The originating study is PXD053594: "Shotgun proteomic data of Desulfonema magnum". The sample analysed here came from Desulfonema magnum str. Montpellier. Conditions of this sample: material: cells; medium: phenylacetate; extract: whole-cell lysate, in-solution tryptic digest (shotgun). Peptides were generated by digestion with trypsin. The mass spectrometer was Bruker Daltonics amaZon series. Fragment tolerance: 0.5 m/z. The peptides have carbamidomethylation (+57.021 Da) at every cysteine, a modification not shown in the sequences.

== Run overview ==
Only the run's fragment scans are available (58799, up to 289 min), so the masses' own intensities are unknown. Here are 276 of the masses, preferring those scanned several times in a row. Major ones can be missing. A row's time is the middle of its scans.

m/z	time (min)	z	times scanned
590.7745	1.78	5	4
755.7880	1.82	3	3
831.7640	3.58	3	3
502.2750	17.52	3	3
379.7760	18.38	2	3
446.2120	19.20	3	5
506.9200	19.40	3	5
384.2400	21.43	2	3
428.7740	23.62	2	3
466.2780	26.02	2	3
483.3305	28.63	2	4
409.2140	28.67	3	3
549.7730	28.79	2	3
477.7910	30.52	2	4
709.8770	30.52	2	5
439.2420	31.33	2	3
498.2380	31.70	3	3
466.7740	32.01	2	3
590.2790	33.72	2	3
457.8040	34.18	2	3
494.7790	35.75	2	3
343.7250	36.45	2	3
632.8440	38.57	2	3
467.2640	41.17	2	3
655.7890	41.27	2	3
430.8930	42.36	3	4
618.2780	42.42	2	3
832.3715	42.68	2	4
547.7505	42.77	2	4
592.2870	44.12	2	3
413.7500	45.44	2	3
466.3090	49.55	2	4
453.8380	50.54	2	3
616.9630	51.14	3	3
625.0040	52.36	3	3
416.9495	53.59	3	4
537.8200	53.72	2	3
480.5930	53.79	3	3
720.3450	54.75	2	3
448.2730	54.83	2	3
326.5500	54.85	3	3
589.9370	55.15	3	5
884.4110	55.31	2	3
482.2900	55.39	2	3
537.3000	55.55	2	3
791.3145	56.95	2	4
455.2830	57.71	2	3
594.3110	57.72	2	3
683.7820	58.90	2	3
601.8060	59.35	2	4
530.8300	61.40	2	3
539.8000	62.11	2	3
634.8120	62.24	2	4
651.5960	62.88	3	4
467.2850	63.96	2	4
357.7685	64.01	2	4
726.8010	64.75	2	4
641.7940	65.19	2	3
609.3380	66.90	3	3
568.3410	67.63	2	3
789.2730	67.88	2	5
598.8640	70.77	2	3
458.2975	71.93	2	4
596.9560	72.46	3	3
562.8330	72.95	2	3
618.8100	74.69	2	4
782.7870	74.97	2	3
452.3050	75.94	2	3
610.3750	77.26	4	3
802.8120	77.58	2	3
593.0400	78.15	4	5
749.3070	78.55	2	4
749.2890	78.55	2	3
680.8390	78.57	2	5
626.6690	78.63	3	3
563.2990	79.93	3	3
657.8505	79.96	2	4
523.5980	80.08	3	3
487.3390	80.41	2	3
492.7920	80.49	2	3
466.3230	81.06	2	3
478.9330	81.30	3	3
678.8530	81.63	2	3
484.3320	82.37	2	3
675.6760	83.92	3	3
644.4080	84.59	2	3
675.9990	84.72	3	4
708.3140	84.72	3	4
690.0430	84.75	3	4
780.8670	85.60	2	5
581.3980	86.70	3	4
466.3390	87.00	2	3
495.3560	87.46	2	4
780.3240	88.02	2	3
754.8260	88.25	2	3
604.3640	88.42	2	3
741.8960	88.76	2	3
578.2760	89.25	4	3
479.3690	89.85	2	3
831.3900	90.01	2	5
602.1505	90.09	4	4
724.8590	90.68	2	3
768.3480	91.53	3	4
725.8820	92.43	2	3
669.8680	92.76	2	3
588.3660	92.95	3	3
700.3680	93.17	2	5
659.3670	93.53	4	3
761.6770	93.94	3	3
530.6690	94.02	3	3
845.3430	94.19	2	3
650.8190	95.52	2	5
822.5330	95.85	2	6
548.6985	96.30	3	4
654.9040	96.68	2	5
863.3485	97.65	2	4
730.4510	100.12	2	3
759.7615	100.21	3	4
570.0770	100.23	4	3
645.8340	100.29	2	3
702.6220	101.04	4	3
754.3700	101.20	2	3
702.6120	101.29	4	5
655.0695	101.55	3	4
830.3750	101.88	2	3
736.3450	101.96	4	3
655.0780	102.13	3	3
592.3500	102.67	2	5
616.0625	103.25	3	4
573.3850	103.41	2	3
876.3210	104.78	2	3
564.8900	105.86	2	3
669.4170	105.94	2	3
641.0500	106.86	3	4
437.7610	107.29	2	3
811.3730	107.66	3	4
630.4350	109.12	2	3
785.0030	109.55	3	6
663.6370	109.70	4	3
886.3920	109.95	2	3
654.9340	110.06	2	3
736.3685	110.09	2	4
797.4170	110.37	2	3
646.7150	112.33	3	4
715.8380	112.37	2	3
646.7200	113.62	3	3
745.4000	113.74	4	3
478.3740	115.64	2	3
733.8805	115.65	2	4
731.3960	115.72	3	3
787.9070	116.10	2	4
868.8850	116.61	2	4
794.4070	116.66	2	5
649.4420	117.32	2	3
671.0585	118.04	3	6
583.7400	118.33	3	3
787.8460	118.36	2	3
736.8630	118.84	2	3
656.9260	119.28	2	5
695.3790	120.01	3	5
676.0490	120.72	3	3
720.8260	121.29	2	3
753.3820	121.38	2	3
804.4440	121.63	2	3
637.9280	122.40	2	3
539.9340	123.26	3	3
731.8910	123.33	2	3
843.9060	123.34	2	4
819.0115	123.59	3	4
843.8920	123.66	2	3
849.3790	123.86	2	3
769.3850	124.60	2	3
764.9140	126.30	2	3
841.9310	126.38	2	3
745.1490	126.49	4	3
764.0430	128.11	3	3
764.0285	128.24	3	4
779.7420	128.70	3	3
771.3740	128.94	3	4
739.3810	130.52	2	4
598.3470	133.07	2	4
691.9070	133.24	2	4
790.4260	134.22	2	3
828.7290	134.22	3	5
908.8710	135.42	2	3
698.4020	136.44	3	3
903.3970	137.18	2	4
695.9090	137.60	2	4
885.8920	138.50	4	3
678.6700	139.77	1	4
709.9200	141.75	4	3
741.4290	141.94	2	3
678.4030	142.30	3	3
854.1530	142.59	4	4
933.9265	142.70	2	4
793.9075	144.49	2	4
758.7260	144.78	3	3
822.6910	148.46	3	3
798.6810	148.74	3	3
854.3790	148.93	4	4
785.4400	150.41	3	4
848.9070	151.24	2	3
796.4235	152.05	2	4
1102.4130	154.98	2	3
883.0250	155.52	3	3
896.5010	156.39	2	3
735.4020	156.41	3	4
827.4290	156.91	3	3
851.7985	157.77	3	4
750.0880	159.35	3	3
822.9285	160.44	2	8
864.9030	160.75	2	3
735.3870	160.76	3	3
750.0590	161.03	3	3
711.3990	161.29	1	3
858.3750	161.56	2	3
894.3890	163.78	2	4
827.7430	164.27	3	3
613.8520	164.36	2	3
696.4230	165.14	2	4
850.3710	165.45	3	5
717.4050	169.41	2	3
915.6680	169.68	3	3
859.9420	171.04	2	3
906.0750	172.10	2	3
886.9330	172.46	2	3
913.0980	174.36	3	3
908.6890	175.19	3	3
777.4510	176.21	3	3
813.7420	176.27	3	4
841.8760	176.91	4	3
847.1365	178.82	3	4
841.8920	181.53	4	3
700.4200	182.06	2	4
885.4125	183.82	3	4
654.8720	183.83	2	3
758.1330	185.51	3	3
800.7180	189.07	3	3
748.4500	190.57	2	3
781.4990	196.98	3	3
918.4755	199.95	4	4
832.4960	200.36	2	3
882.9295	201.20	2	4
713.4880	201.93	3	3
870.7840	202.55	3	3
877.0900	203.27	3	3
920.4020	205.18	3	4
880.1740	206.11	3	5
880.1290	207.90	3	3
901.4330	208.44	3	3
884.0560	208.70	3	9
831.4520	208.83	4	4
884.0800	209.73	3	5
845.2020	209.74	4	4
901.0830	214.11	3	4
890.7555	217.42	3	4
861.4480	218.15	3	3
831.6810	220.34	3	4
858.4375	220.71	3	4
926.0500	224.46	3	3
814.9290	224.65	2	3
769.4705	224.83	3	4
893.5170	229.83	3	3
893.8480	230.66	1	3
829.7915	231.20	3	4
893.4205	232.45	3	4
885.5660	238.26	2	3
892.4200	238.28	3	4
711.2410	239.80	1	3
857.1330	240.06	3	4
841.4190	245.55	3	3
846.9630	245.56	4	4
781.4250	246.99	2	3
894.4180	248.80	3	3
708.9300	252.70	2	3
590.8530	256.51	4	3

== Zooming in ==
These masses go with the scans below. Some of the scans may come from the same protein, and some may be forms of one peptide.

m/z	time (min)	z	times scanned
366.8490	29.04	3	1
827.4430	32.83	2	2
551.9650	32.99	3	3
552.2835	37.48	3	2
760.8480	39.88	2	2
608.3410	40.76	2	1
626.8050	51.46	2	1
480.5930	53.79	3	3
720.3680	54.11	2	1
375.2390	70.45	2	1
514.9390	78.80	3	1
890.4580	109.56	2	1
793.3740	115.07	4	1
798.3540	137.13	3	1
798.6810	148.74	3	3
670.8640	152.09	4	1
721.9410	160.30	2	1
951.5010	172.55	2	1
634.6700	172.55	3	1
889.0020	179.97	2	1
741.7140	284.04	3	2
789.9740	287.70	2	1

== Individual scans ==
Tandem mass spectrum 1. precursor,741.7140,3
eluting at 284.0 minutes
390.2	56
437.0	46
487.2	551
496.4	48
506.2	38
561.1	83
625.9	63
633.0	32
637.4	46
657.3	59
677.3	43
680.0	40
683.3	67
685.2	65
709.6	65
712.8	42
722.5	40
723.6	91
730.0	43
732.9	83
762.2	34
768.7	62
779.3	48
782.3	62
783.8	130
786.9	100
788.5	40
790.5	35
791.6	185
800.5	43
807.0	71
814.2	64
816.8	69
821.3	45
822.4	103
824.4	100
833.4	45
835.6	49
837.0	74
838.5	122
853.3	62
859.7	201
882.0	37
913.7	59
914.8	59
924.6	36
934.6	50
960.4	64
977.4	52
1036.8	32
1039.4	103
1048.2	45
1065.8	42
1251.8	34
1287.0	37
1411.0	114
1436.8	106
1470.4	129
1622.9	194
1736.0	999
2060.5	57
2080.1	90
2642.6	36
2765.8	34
Peak annotations:
ion	m/z
b16	1736.0
y4	487.2
b16-H2O++	859.7
b15	1622.9
b14++	783.8
y18	2080.1
b12++	683.3
y6	657.3
y3	390.2
y12++	677.3
b11	1251.8
Candidates, best first:
1) AALCVELLYFANEAGIPNEK isolated at M+1 (0.60)
2) AALCVELLYFAN[Deamidated]EAGIPNEK (0.10)
3) anything else (0.30)
The extra dalton could be deamidation or an isotope peak.
Source protein: Pterin-binding domain-containing protein (dnm_013350, A0A975BHW6), if the peptide is right

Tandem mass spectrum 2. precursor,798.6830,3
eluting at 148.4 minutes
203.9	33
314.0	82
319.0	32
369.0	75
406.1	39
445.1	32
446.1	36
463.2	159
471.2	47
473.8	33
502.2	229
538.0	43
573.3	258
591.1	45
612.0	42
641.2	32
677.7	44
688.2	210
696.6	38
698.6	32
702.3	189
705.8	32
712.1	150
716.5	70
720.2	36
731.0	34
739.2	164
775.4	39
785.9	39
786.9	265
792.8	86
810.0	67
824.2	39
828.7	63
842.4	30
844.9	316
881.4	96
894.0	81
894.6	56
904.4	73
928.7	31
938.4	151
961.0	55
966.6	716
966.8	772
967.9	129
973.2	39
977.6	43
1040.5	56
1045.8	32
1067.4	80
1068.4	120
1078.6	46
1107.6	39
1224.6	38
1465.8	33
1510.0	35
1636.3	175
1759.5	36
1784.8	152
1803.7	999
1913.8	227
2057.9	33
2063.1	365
Peak annotations:
ion	m/z
y17	1803.7
y19++ or b18++	966.6
y20	2063.1
y16++	844.9
b6-H2O	573.3
b5-H2O	502.2
b18-H2O or y19-H2O	1913.8
b7-H2O	688.2
y13++	702.3
y7	739.2
y5 or b4	463.2
b17-H2O	1784.8
y21+++	712.1
b3-H2O	314.0
y21++	1067.4
b16++	828.7
y10	1040.5
b6	591.1
b13++	677.7
y4	406.1
b10-H2O	973.2
b20-H2O	2057.9
y3	319.0
Candidates, best first:
1) EMAMGADN[Deamidated]GIHLLDDAFEGSDGK (0.95)
Source protein: Electron transfer flavoprotein subunit beta (dnm_006990, A0A975BGM3)

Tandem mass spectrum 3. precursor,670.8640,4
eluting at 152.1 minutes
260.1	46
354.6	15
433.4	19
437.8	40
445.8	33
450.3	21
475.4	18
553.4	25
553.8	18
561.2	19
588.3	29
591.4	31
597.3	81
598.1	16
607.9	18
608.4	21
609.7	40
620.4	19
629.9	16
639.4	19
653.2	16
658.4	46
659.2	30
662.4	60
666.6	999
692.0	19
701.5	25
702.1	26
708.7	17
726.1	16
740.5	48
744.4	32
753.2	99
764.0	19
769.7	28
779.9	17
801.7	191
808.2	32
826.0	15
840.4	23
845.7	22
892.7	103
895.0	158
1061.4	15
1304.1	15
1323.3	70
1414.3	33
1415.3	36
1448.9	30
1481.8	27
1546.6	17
Peak annotations:
ion	m/z
prec-H2O++++	666.6
b15++ or b22-H2O+++	801.7
b16++	895.0
y8	892.7
b14++	753.2
b16+++	597.3
y2	260.1
b8++	445.8
b14-H2O++	744.4
b13	1448.9
b21+++	769.7
b10++	553.4
b23+++	845.7
b12+++	450.3
Candidates, best first:
1) AKHETPLLSQLETGPWPSFVSDIK (0.99)
Source protein: Sulfite reductase, dissimilatory-type, subunit alpha (dsrA, A0A975GRQ8)

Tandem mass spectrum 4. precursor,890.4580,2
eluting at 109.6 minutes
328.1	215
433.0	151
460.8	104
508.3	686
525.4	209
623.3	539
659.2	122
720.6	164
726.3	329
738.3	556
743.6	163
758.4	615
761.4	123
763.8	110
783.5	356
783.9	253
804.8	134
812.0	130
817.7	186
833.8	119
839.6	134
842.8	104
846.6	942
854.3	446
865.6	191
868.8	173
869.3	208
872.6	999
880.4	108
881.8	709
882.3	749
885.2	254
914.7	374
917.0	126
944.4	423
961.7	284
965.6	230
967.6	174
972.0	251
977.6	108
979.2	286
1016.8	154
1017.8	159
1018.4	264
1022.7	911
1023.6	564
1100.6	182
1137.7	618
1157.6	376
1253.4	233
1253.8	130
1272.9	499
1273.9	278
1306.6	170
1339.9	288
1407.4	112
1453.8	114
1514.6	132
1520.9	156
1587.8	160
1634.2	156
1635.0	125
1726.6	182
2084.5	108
Peak annotations:
ion	m/z
y9	1022.7
prec-H2O++	881.8
y4	508.3
y10	1137.7
b7	758.4
y9 isotope	1023.6
y6	738.3
y5	623.3
b12	1272.9
b11	1157.6
b9	914.7
y14++	783.5
y12	1339.9
b12 isotope	1273.9
y8	965.6
b3	328.1
b15++	817.7
b14	1520.9
Candidates, best first:
1) TLLISDDGVKDDTFIK (0.99)
Source protein: Amino acid ABC transporter, substrate-binding protein (dnm_011280, A0A975GKZ2)

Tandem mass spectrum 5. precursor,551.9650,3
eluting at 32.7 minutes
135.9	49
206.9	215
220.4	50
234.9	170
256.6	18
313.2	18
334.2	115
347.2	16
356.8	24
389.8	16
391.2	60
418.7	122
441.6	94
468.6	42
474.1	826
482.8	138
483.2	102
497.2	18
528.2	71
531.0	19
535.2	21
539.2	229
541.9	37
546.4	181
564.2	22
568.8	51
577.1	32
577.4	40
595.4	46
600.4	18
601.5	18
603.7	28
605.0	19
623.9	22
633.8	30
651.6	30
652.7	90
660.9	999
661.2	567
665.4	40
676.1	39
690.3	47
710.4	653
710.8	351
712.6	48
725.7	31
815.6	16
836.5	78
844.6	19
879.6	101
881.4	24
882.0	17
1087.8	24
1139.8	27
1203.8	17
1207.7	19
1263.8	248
Peak annotations:
ion	m/z
y14++	660.9
y15+++	474.1
y15++	710.4
y13	1263.8
y11++	539.2
a2	206.9
b2	234.9
y10++	482.8
y9++	418.7
b3	334.2
y9	836.5
b4	391.2
Y immonium	135.9
b7	690.3
b6	577.4
y12++	603.7
Candidates, best first:
1) AYVGGELKPNGGAHAGR (0.99)
Source protein: Sulfite reductase, dissimilatory-type, subunit alpha (dsrA, A0A975GRQ8)

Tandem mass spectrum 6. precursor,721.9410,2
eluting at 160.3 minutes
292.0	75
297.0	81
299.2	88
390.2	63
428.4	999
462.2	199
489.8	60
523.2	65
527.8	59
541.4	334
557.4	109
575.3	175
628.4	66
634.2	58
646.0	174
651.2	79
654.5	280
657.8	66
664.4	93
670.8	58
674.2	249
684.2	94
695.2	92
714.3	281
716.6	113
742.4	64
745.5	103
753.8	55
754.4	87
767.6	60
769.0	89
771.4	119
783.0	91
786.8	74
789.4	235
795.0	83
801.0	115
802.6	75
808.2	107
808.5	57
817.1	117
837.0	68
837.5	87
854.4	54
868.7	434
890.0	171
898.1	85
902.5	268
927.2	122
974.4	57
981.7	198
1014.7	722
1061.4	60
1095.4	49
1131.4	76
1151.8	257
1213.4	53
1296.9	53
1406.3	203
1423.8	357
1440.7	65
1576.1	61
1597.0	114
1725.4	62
Peak annotations:
ion	m/z
y4	428.4
y8	868.7
y5	541.4
y6	654.5
b8	902.5
y11	1151.8
b7	789.4
b4	462.2
y9	981.7
b5	575.3
b7-H2O	771.4
b5-H2O	557.4
b12	1296.9
Candidates, best first:
1) YQGLIDVLIPIAK (0.99)
Source protein: Acyl-CoA dehydrogenase (acdA2, A0A975BLY8)

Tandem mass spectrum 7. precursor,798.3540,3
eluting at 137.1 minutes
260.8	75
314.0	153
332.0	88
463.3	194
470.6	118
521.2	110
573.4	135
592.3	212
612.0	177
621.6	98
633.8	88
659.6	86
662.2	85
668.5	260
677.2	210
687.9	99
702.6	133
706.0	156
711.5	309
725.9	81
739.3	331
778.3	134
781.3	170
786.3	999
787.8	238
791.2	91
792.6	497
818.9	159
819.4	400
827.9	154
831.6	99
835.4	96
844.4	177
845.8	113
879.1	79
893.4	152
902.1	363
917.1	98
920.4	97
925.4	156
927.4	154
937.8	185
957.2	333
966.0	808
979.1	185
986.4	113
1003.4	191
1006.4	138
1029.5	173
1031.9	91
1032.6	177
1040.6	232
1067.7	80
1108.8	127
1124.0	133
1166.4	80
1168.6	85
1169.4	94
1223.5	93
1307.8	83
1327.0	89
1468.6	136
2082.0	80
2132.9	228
Compared with scan 2, the neutral mass is about 0.99 Da lighter. Shared peaks include scan 2's b13++, y7, y10 and y13++.
Peak annotations:
ion	m/z
y19++ or b18++	966.0
y17++	902.1
b18-H2O++ or y19-H2O++	957.2
y7	739.3
b13-H2O++	668.5
y15++	787.8
y10	1040.6
y21	2132.9
y6	592.3
b13++	677.2
y18++	937.8
b12-H2O++	612.0
y16++	844.4
b16-H2O++	818.9
y9	925.4
b16++	827.9
b14	1468.6
y13++	702.6
y10++	521.2
y16-H2O++	835.4
y20++	1031.9
b3	332.0
y12++	633.8
b14-H2O++	725.9
b5++	260.8
Candidates, best first:
1) EMAMGADNGIHLLDDAFEGSDGK (0.99)
Source protein: Electron transfer flavoprotein subunit beta (dnm_006990, A0A975BGM3)

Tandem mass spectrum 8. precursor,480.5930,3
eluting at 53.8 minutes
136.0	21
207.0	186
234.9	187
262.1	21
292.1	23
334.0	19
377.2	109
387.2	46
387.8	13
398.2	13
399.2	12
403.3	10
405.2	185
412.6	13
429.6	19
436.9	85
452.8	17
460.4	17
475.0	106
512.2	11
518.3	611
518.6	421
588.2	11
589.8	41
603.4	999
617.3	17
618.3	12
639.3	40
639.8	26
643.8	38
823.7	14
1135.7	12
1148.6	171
Peak annotations:
ion	m/z
y10++	603.4
y8++	518.3
b2	234.9
a2	207.0
b4	405.2
y9	1148.6
a4	377.2
prec-H2O+++	475.0
y7++	436.9
b10++	589.8
b3	292.1
y2	262.1
y5	617.3
Candidates, best first:
1) YAGIYVRPEESR (0.99)
Source protein: sulfate adenylyltransferase (sat, A0A975BU56)

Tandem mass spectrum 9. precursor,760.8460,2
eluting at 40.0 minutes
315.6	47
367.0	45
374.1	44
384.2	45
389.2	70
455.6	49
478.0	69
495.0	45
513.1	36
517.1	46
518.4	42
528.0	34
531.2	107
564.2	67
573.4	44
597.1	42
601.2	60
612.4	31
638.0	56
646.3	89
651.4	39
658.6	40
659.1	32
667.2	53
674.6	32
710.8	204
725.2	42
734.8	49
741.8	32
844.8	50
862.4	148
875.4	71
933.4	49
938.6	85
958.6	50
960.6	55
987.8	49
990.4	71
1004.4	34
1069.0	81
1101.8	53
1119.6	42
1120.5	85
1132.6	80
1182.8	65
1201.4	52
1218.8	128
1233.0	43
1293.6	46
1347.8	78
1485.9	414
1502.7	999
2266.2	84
Peak annotations:
ion	m/z
y7	862.4
y10	1218.8
b5	531.2
y5	646.3
b10	1132.6
y8	990.4
b8	875.4
y3	389.2
y4	517.1
b4-H2O	384.2
a4	374.1
y9	1119.6
b5-H2O	513.1
b9	1004.4
b6	659.1
Candidates, best first:
1) STNVEQTDEQTIR (0.99)
Source protein: DUF2889 (dnm_040580, A0A975GPL0)

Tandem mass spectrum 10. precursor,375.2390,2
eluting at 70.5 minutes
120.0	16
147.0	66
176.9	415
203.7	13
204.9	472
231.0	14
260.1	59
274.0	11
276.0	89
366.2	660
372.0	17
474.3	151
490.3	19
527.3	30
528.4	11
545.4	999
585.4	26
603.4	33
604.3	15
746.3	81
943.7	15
Peak annotations:
ion	m/z
y5	545.4
prec-H2O++	366.2
b2	204.9
a2	176.9
y4	474.3
b3	276.0
y1	147.0
y2	260.1
b6	603.4
y5-H2O	527.3
b6-H2O	585.4
b5	490.3
F immonium	120.0
b6 isotope	604.3
Candidates, best first:
1) GFATILK (0.80)
2) anything else (0.20)
Source protein: Electron transfer flavoprotein subunit beta (dnm_006990, A0A975BGM3), if the peptide is right

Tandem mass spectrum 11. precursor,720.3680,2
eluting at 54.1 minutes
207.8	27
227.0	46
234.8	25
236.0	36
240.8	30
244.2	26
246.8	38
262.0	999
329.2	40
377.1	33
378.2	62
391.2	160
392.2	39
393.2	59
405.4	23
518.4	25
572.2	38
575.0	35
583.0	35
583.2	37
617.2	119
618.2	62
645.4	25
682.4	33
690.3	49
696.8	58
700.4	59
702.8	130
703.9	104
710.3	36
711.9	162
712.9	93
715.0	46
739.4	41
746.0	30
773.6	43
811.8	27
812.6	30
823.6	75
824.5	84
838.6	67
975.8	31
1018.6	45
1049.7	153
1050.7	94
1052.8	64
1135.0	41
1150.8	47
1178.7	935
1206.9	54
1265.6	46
The same neutral mass as scan 8, at another charge and at about the same time. The peaks in common include that scan's b4, y2, y5 and y8++.
Peak annotations:
ion	m/z
y2	262.0
b10	1178.7
y3	391.2
b9	1049.7
y5	617.2
b9 isotope	1050.7
b7	823.6
y5 isotope	618.2
b11	1265.6
y8-NH3	1018.6
y3 isotope	392.2
y9++	575.0
a4	377.1
y2-H2O	244.2
y8++	518.4
b4	405.4
Candidates, best first:
1) YAGIYVRPEESR (0.99)
Source protein: sulfate adenylyltransferase (sat, A0A975BU56)

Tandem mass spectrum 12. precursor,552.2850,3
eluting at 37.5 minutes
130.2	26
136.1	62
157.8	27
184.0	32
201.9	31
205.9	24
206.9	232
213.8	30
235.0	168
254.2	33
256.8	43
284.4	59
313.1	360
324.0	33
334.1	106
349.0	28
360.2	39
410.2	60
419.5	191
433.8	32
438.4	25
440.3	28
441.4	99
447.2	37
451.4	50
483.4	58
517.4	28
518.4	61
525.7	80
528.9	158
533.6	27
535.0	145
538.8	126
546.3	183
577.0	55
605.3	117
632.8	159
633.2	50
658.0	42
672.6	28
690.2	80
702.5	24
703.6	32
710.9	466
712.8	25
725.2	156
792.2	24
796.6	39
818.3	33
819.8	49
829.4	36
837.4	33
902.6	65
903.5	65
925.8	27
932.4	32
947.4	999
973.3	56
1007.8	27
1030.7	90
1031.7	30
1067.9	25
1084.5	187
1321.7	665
Against scan 5, the neutral mass is about 0.96 Da heavier. Shared peaks include that scan's b2, b3, b6 and b7.
Peak annotations:
ion	m/z
y14	1321.7
y15++	710.9
y7++	313.1
a2	206.9
y9++	419.5
prec-H2O+++	546.3
b2	235.0
y13++	632.8
y16+++	528.9
b3	334.1
y14+++	441.4
b7	690.2
Y immonium	136.1
y10++	483.4
b6	577.0
b8	818.3
y9	837.4
y4	440.3
y16++	792.2
Candidates, best first:
1) AYVGGELKPN[Deamidated]GGAHAGR (0.98)
Source protein: Sulfite reductase, dissimilatory-type, subunit alpha (dsrA, A0A975GRQ8)

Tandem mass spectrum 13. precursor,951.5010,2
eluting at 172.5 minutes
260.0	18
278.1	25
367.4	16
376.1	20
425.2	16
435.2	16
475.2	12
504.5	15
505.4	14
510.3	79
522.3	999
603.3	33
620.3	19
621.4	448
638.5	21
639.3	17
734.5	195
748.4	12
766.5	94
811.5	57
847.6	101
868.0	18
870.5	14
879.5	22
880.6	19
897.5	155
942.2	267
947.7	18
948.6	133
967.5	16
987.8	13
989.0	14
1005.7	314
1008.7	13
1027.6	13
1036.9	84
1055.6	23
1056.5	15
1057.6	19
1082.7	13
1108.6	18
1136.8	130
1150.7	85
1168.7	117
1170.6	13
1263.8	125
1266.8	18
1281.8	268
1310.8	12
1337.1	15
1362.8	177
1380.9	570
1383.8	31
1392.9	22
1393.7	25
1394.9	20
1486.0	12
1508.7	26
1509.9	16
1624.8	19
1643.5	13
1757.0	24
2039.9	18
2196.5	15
Peak annotations:
ion	m/z
y4	522.3
b14	1380.9
y5	621.4
y9	1005.7
b13	1281.8
prec-H2O++	942.2
y6	734.5
b14-H2O	1362.8
b9	897.5
y8	948.6
y10	1136.8
b13-H2O	1263.8
b12	1168.7
y7	847.6
b8	766.5
b12-H2O	1150.7
b5	510.3
y5-H2O	603.3
y2	278.1
b11	1055.6
y13	1392.9
b9-H2O	879.5
b7	638.5
b11 isotope	1056.5
Candidates, best first:
1) APILDGAQMGTLIVPFMK (0.99)
Source protein: Sulfite reductase, dissimilatory-type, subunit alpha (dsrA, A0A975GRQ8)

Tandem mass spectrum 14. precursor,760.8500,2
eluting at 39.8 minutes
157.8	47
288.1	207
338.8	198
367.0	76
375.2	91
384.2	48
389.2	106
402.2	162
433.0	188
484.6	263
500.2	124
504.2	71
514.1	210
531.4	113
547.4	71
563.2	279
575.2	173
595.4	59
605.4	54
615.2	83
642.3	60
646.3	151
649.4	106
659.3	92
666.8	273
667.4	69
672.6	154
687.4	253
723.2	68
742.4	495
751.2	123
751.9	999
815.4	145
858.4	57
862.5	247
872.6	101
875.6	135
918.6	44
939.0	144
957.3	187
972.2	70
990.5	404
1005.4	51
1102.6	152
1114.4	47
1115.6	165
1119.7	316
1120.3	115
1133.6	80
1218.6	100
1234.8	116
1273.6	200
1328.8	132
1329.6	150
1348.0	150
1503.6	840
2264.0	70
Same precursor as scan 9 and at about the same time. Recurring here: that scan's b6, b8, y3, y5, y7, y8, y9 and y10.
Peak annotations:
ion	m/z
prec-H2O++	751.9
b7-H2O	742.4
y8	990.5
y9	1119.7
y11++	666.8
y7	862.5
b5-NH3	514.1
y2	288.1
b10-NH3	1115.6
b4	402.2
y9-NH3	1102.6
y5	646.3
b12-NH3	1329.6
b8	875.6
y4-NH3	500.2
b5	531.4
y3	389.2
y10	1218.6
b6	659.3
b6-NH3	642.3
b8-NH3	858.4
b4-H2O	384.2
b10-H2O	1114.4
Candidates, best first:
1) STNVEQTDEQTIR (0.99)
Source protein: DUF2889 (dnm_040580, A0A975GPL0)

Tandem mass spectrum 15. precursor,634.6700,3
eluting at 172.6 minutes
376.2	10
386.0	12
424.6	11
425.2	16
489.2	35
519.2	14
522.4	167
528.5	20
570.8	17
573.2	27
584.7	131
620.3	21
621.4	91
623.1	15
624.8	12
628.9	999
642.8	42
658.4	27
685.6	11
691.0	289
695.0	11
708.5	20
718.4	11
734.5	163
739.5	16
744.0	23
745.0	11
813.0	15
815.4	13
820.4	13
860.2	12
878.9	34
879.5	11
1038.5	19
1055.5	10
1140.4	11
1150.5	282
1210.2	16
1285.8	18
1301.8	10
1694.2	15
Same neutral mass as scan 13, in a different charge state and at about the same time. Shared peaks include scan 13's b11, y4, y5 and y6.
Peak annotations:
ion	m/z
prec-H2O+++	628.9
b14++	691.0
b12-H2O	1150.5
y4	522.4
y6	734.5
b12++	584.7
y5	621.4
b17++	878.9
b7-H2O	620.3
b11	1055.5
Candidates, best first:
1) APILDGAQMGTLIVPFMK (0.90)
Source protein: Sulfite reductase, dissimilatory-type, subunit alpha (dsrA, A0A975GRQ8)

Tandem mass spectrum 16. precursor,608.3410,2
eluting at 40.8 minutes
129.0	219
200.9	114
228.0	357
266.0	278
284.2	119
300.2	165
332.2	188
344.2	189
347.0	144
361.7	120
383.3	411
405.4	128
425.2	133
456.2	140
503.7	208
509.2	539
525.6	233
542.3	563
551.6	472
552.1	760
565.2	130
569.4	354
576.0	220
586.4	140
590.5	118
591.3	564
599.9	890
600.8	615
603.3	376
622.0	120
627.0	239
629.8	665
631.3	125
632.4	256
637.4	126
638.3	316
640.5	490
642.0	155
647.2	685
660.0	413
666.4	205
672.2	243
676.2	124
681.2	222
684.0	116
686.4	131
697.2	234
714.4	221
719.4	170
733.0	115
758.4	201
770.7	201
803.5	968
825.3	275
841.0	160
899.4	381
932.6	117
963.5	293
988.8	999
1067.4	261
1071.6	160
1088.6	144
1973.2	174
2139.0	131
Peak annotations:
ion	m/z
y9	988.8
y7	803.5
y10++	552.1
b6	647.2
y6	640.5
y3	383.3
b2	228.0
y5	569.4
y1-H2O	129.0
y2	284.2
b9	932.6
Candidates, best first:
1) INNAYASVVHK (0.99)
Source protein: Two component system response regulator, CBS domain-containing (dnm_056140, A0A975BQ36)

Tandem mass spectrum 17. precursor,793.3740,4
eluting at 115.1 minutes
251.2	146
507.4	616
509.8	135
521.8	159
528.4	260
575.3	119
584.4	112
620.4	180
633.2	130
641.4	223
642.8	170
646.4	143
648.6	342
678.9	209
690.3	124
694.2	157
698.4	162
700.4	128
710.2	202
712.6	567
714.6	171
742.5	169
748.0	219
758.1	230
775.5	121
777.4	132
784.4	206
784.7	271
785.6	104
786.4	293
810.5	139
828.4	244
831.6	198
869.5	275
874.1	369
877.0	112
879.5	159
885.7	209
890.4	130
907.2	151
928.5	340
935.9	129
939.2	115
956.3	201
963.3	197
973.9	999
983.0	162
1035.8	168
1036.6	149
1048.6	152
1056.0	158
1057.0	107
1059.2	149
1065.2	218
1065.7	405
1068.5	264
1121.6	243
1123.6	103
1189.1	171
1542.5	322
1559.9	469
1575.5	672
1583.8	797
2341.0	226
Peak annotations:
ion	m/z
y26+++	973.9
b12++ or y19+++	712.6
y16++	874.1
b17+++	648.6
y8	928.5
y23+++	869.5
y4	528.4
b14++	828.4
b20++	1121.6
y14++	758.1
y5	641.4
b19++	1065.2
b26+++	956.3
y22+++	831.6
b17-H2O++	963.3
y21++	1189.1
y6	742.5
b9	1035.8
b19-H2O++	1056.0
y24+++	907.2
y19-H2O++	1059.2
b2	251.2
b22+++	810.5
b8-NH3	890.4
y25+++	935.9
y13++	700.4
b7-H2O	775.5
b15-H2O++	877.0
Candidates, best first:
1) HINSLLDNKPQYTMDDGADLVSTLHSER isolated at M+1 (0.85)
2) anything else (0.15)
Source protein: Adenosylhomocysteinase (ahcY, A0A975GNU8)

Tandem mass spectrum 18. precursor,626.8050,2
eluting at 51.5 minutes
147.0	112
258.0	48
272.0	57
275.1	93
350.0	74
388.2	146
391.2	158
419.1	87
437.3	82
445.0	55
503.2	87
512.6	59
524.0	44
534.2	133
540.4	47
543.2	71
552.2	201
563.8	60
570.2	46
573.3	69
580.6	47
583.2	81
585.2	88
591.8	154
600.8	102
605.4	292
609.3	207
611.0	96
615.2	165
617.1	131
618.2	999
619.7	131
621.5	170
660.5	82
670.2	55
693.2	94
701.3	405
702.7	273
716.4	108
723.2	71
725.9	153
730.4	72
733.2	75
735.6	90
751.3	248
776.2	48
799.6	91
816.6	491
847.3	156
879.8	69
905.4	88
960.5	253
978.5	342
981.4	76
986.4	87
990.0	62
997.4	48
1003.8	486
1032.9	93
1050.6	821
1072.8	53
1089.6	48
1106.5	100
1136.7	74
Peak annotations:
ion	m/z
prec-H2O++	618.2
y9	1050.6
y7	816.6
y6	701.3
b9	978.5
b6-H2O	605.4
b9-H2O	960.5
b7	751.3
b5	552.2
b8-H2O	847.3
y3	388.2
b5-H2O	534.2
y1	147.0
b10	1106.5
y2	275.1
b4-H2O	419.1
b4	437.3
y10++	583.2
b7-H2O	733.2
a7	723.2
b3-H2O	272.0
b10-NH3	1089.6
Candidates, best first:
1) SDSFDAQNLQK (0.99)
Source protein: Toxic anion resistance protein (dnm_072510, A0A975BT33)

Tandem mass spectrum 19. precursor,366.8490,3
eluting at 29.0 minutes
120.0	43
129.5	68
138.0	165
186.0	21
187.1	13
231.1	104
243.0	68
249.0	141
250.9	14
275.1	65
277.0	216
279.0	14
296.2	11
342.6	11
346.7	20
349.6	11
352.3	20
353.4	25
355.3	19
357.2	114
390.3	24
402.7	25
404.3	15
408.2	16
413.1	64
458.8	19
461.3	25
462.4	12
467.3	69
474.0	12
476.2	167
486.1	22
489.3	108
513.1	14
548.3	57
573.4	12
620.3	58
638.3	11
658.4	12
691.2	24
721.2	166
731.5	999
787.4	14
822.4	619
Peak annotations:
ion	m/z
y7	822.4
b2	277.0
y8++	476.2
y2++	138.0
a2	249.0
y4++ or y6+++	231.1
y8-H2O++	467.3
y2	275.1
b5-H2O	620.3
y4	461.3
y7-H2O++	402.7
y3	390.3
Candidates, best first:
1) FEMTEADKK (0.99)
Source protein: sulfate adenylyltransferase (sat, A0A975BU56)

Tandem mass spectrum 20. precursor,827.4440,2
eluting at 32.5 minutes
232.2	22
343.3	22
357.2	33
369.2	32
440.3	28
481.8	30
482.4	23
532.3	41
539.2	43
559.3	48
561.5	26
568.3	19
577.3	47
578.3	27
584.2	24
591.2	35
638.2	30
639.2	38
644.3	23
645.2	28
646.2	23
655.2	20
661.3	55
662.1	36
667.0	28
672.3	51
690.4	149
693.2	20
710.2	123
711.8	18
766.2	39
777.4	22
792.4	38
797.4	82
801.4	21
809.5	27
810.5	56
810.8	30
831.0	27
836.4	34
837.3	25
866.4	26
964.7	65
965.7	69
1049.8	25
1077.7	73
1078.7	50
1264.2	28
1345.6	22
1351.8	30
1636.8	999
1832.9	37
The same neutral mass as scan 5, at another charge and at about the same time. The peaks in common include scan 5's b6, b7, y9 and y15++.
Peak annotations:
ion	m/z
b7	690.4
y15++	710.2
y11	1077.7
y10	964.7
b7-H2O	672.3
y11 isotope	1078.7
b6-H2O	559.3
b6	577.3
y9	836.4
b14	1351.8
y4	440.3
y2	232.2
b8-NH3	801.4
y6	568.3
Candidates, best first:
1) AYVGGELKPNGGAHAGR (0.99)
Source protein: Sulfite reductase, dissimilatory-type, subunit alpha (dsrA, A0A975GRQ8)

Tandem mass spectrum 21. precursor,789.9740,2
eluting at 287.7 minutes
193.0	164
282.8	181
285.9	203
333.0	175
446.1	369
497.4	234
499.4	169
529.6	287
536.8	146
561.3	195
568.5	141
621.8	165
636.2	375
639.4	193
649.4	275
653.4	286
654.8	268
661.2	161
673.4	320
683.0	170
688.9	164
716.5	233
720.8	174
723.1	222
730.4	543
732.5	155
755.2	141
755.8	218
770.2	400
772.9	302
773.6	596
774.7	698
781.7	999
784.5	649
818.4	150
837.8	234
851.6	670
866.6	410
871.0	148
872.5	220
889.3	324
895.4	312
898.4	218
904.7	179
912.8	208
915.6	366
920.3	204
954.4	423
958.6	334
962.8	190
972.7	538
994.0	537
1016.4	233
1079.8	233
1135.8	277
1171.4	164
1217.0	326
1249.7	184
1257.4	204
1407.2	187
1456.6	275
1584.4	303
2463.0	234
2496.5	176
Peak annotations: -
Candidates, best first: none found

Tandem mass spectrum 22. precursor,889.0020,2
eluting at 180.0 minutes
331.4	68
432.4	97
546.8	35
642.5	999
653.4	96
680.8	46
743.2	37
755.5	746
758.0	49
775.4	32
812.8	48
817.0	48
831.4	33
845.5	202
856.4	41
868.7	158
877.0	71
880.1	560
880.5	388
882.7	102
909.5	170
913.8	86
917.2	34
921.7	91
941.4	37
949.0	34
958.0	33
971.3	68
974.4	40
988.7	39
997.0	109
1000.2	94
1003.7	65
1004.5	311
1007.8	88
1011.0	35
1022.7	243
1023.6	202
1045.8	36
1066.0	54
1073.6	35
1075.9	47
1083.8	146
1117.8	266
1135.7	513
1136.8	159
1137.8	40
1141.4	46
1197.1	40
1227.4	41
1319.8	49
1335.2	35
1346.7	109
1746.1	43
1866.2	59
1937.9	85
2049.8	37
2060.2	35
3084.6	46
Peak annotations:
ion	m/z
y6	642.5
y7	755.5
prec-H2O++	880.1
b10	1135.7
b9-H2O	1004.5
b10-H2O	1117.8
b9	1022.7
y15++	845.5
b9 isotope	1023.6
b8	909.5
b10 isotope	1136.8
y8	868.7
y10	1083.8
y4	432.4
y3	331.4
Candidates, best first:
1) SAQFFINTLIPLTLAK (0.99)
Source protein: Acyl-CoA dehydrogenase (acdA2, A0A975BLY8)

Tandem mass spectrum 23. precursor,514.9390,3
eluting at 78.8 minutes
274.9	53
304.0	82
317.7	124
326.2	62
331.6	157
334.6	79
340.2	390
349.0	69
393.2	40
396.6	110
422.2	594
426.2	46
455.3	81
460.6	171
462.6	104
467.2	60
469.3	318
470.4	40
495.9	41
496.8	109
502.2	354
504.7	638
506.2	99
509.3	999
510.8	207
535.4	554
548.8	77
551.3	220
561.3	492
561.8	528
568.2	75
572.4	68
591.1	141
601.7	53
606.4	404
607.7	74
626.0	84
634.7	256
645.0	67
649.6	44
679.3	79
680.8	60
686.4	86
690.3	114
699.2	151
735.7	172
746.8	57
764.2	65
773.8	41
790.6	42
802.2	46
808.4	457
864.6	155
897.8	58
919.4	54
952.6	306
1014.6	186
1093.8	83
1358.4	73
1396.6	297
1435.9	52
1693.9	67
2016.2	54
Peak annotations:
ion	m/z
prec-H2O+++	509.3
b9++	504.7
y3	422.2
y4	535.4
b10++	561.8
b7	808.4
y5	606.4
b6++	340.2
b8++	469.3
b12	1396.6
b11++	634.7
b5	551.3
y6	735.7
b8-H2O++	460.6
b6-H2O++ or b6-NH3++	331.6
y7	864.6
b12++	699.2
b12-H2O++ or b12-NH3++	690.3
y8++	496.8
b11-H2O++	626.0
y5++	304.0
b6	679.3
b8-H2O	919.4
y10++	601.7
b9-H2O++	495.9
Candidates, best first:
1) DPKPIQEEALFQK (0.99)
Source protein: Pterin-binding domain-containing protein (dnm_013350, A0A975BHW6)

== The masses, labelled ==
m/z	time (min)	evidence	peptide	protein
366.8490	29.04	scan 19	FEMTEADKK	sat
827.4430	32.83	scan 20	AYVGGELKPNGGAHAGR	dsrA
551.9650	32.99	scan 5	AYVGGELKPNGGAHAGR	dsrA
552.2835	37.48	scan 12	AYVGGELKPN[Deamidated]GGAHAGR	dsrA
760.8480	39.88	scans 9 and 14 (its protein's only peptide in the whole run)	STNVEQTDEQTIR	DUF2889 (A0A975GPL0) (rests on one peptide)
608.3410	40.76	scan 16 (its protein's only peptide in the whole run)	INNAYASVVHK	Two component system response regulator, CBS domain-containing (A0A975BQ36) (rests on one peptide)
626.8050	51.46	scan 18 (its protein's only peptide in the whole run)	SDSFDAQNLQK	Toxic anion resistance protein (A0A975BT33) (rests on one peptide)
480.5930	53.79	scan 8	YAGIYVRPEESR	sat
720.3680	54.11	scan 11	YAGIYVRPEESR	sat
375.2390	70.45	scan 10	GFATILK (uncertain)	Electron transfer flavoprotein subunit beta (A0A975BGM3), if the peptide is right
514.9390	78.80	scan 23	DPKPIQEEALFQK	Pterin-binding domain-containing protein (A0A975BHW6)
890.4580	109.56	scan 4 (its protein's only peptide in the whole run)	TLLISDDGVKDDTFIK	Amino acid ABC transporter, substrate-binding protein (A0A975GKZ2) (rests on one peptide)
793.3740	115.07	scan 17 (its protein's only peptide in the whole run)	HINSLLDNKPQYTMDDGADLVSTLHSER isolated at M+1	ahcY (rests on one peptide)
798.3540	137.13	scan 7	EMAMGADNGIHLLDDAFEGSDGK	Electron transfer flavoprotein subunit beta (A0A975BGM3)
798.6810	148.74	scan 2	EMAMGADN[Deamidated]GIHLLDDAFEGSDGK	Electron transfer flavoprotein subunit beta (A0A975BGM3)
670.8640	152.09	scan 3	AKHETPLLSQLETGPWPSFVSDIK	dsrA
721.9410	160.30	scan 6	YQGLIDVLIPIAK	acdA2
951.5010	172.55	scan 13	APILDGAQMGTLIVPFMK	dsrA
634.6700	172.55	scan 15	APILDGAQMGTLIVPFMK	dsrA
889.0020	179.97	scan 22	SAQFFINTLIPLTLAK	acdA2
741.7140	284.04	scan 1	AALCVELLYFANEAGIPNEK isolated at M+1 (uncertain)	Pterin-binding domain-containing protein (A0A975BHW6), if the peptide is right
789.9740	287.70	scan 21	no label	-

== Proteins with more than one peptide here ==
- Scans 3, 5, 12, 13, 15 and 20: 3 peptides of Sulfite reductase, dissimilatory-type, subunit alpha (dsrA, A0A975GRQ8). These scans cover residues 2-25, 253-269 and 333-350 of its 438 residues.
- Scans 6 and 22: 2 peptides of Acyl-CoA dehydrogenase (acdA2, A0A975BLY8). These scans cover residues 387-399 and 566-581 of its 603 residues.
- Scans 8, 11 and 19: 2 peptides of sulfate adenylyltransferase (sat, A0A975BU56). These scans cover residues 123-131 and 187-198 of its 424 residues.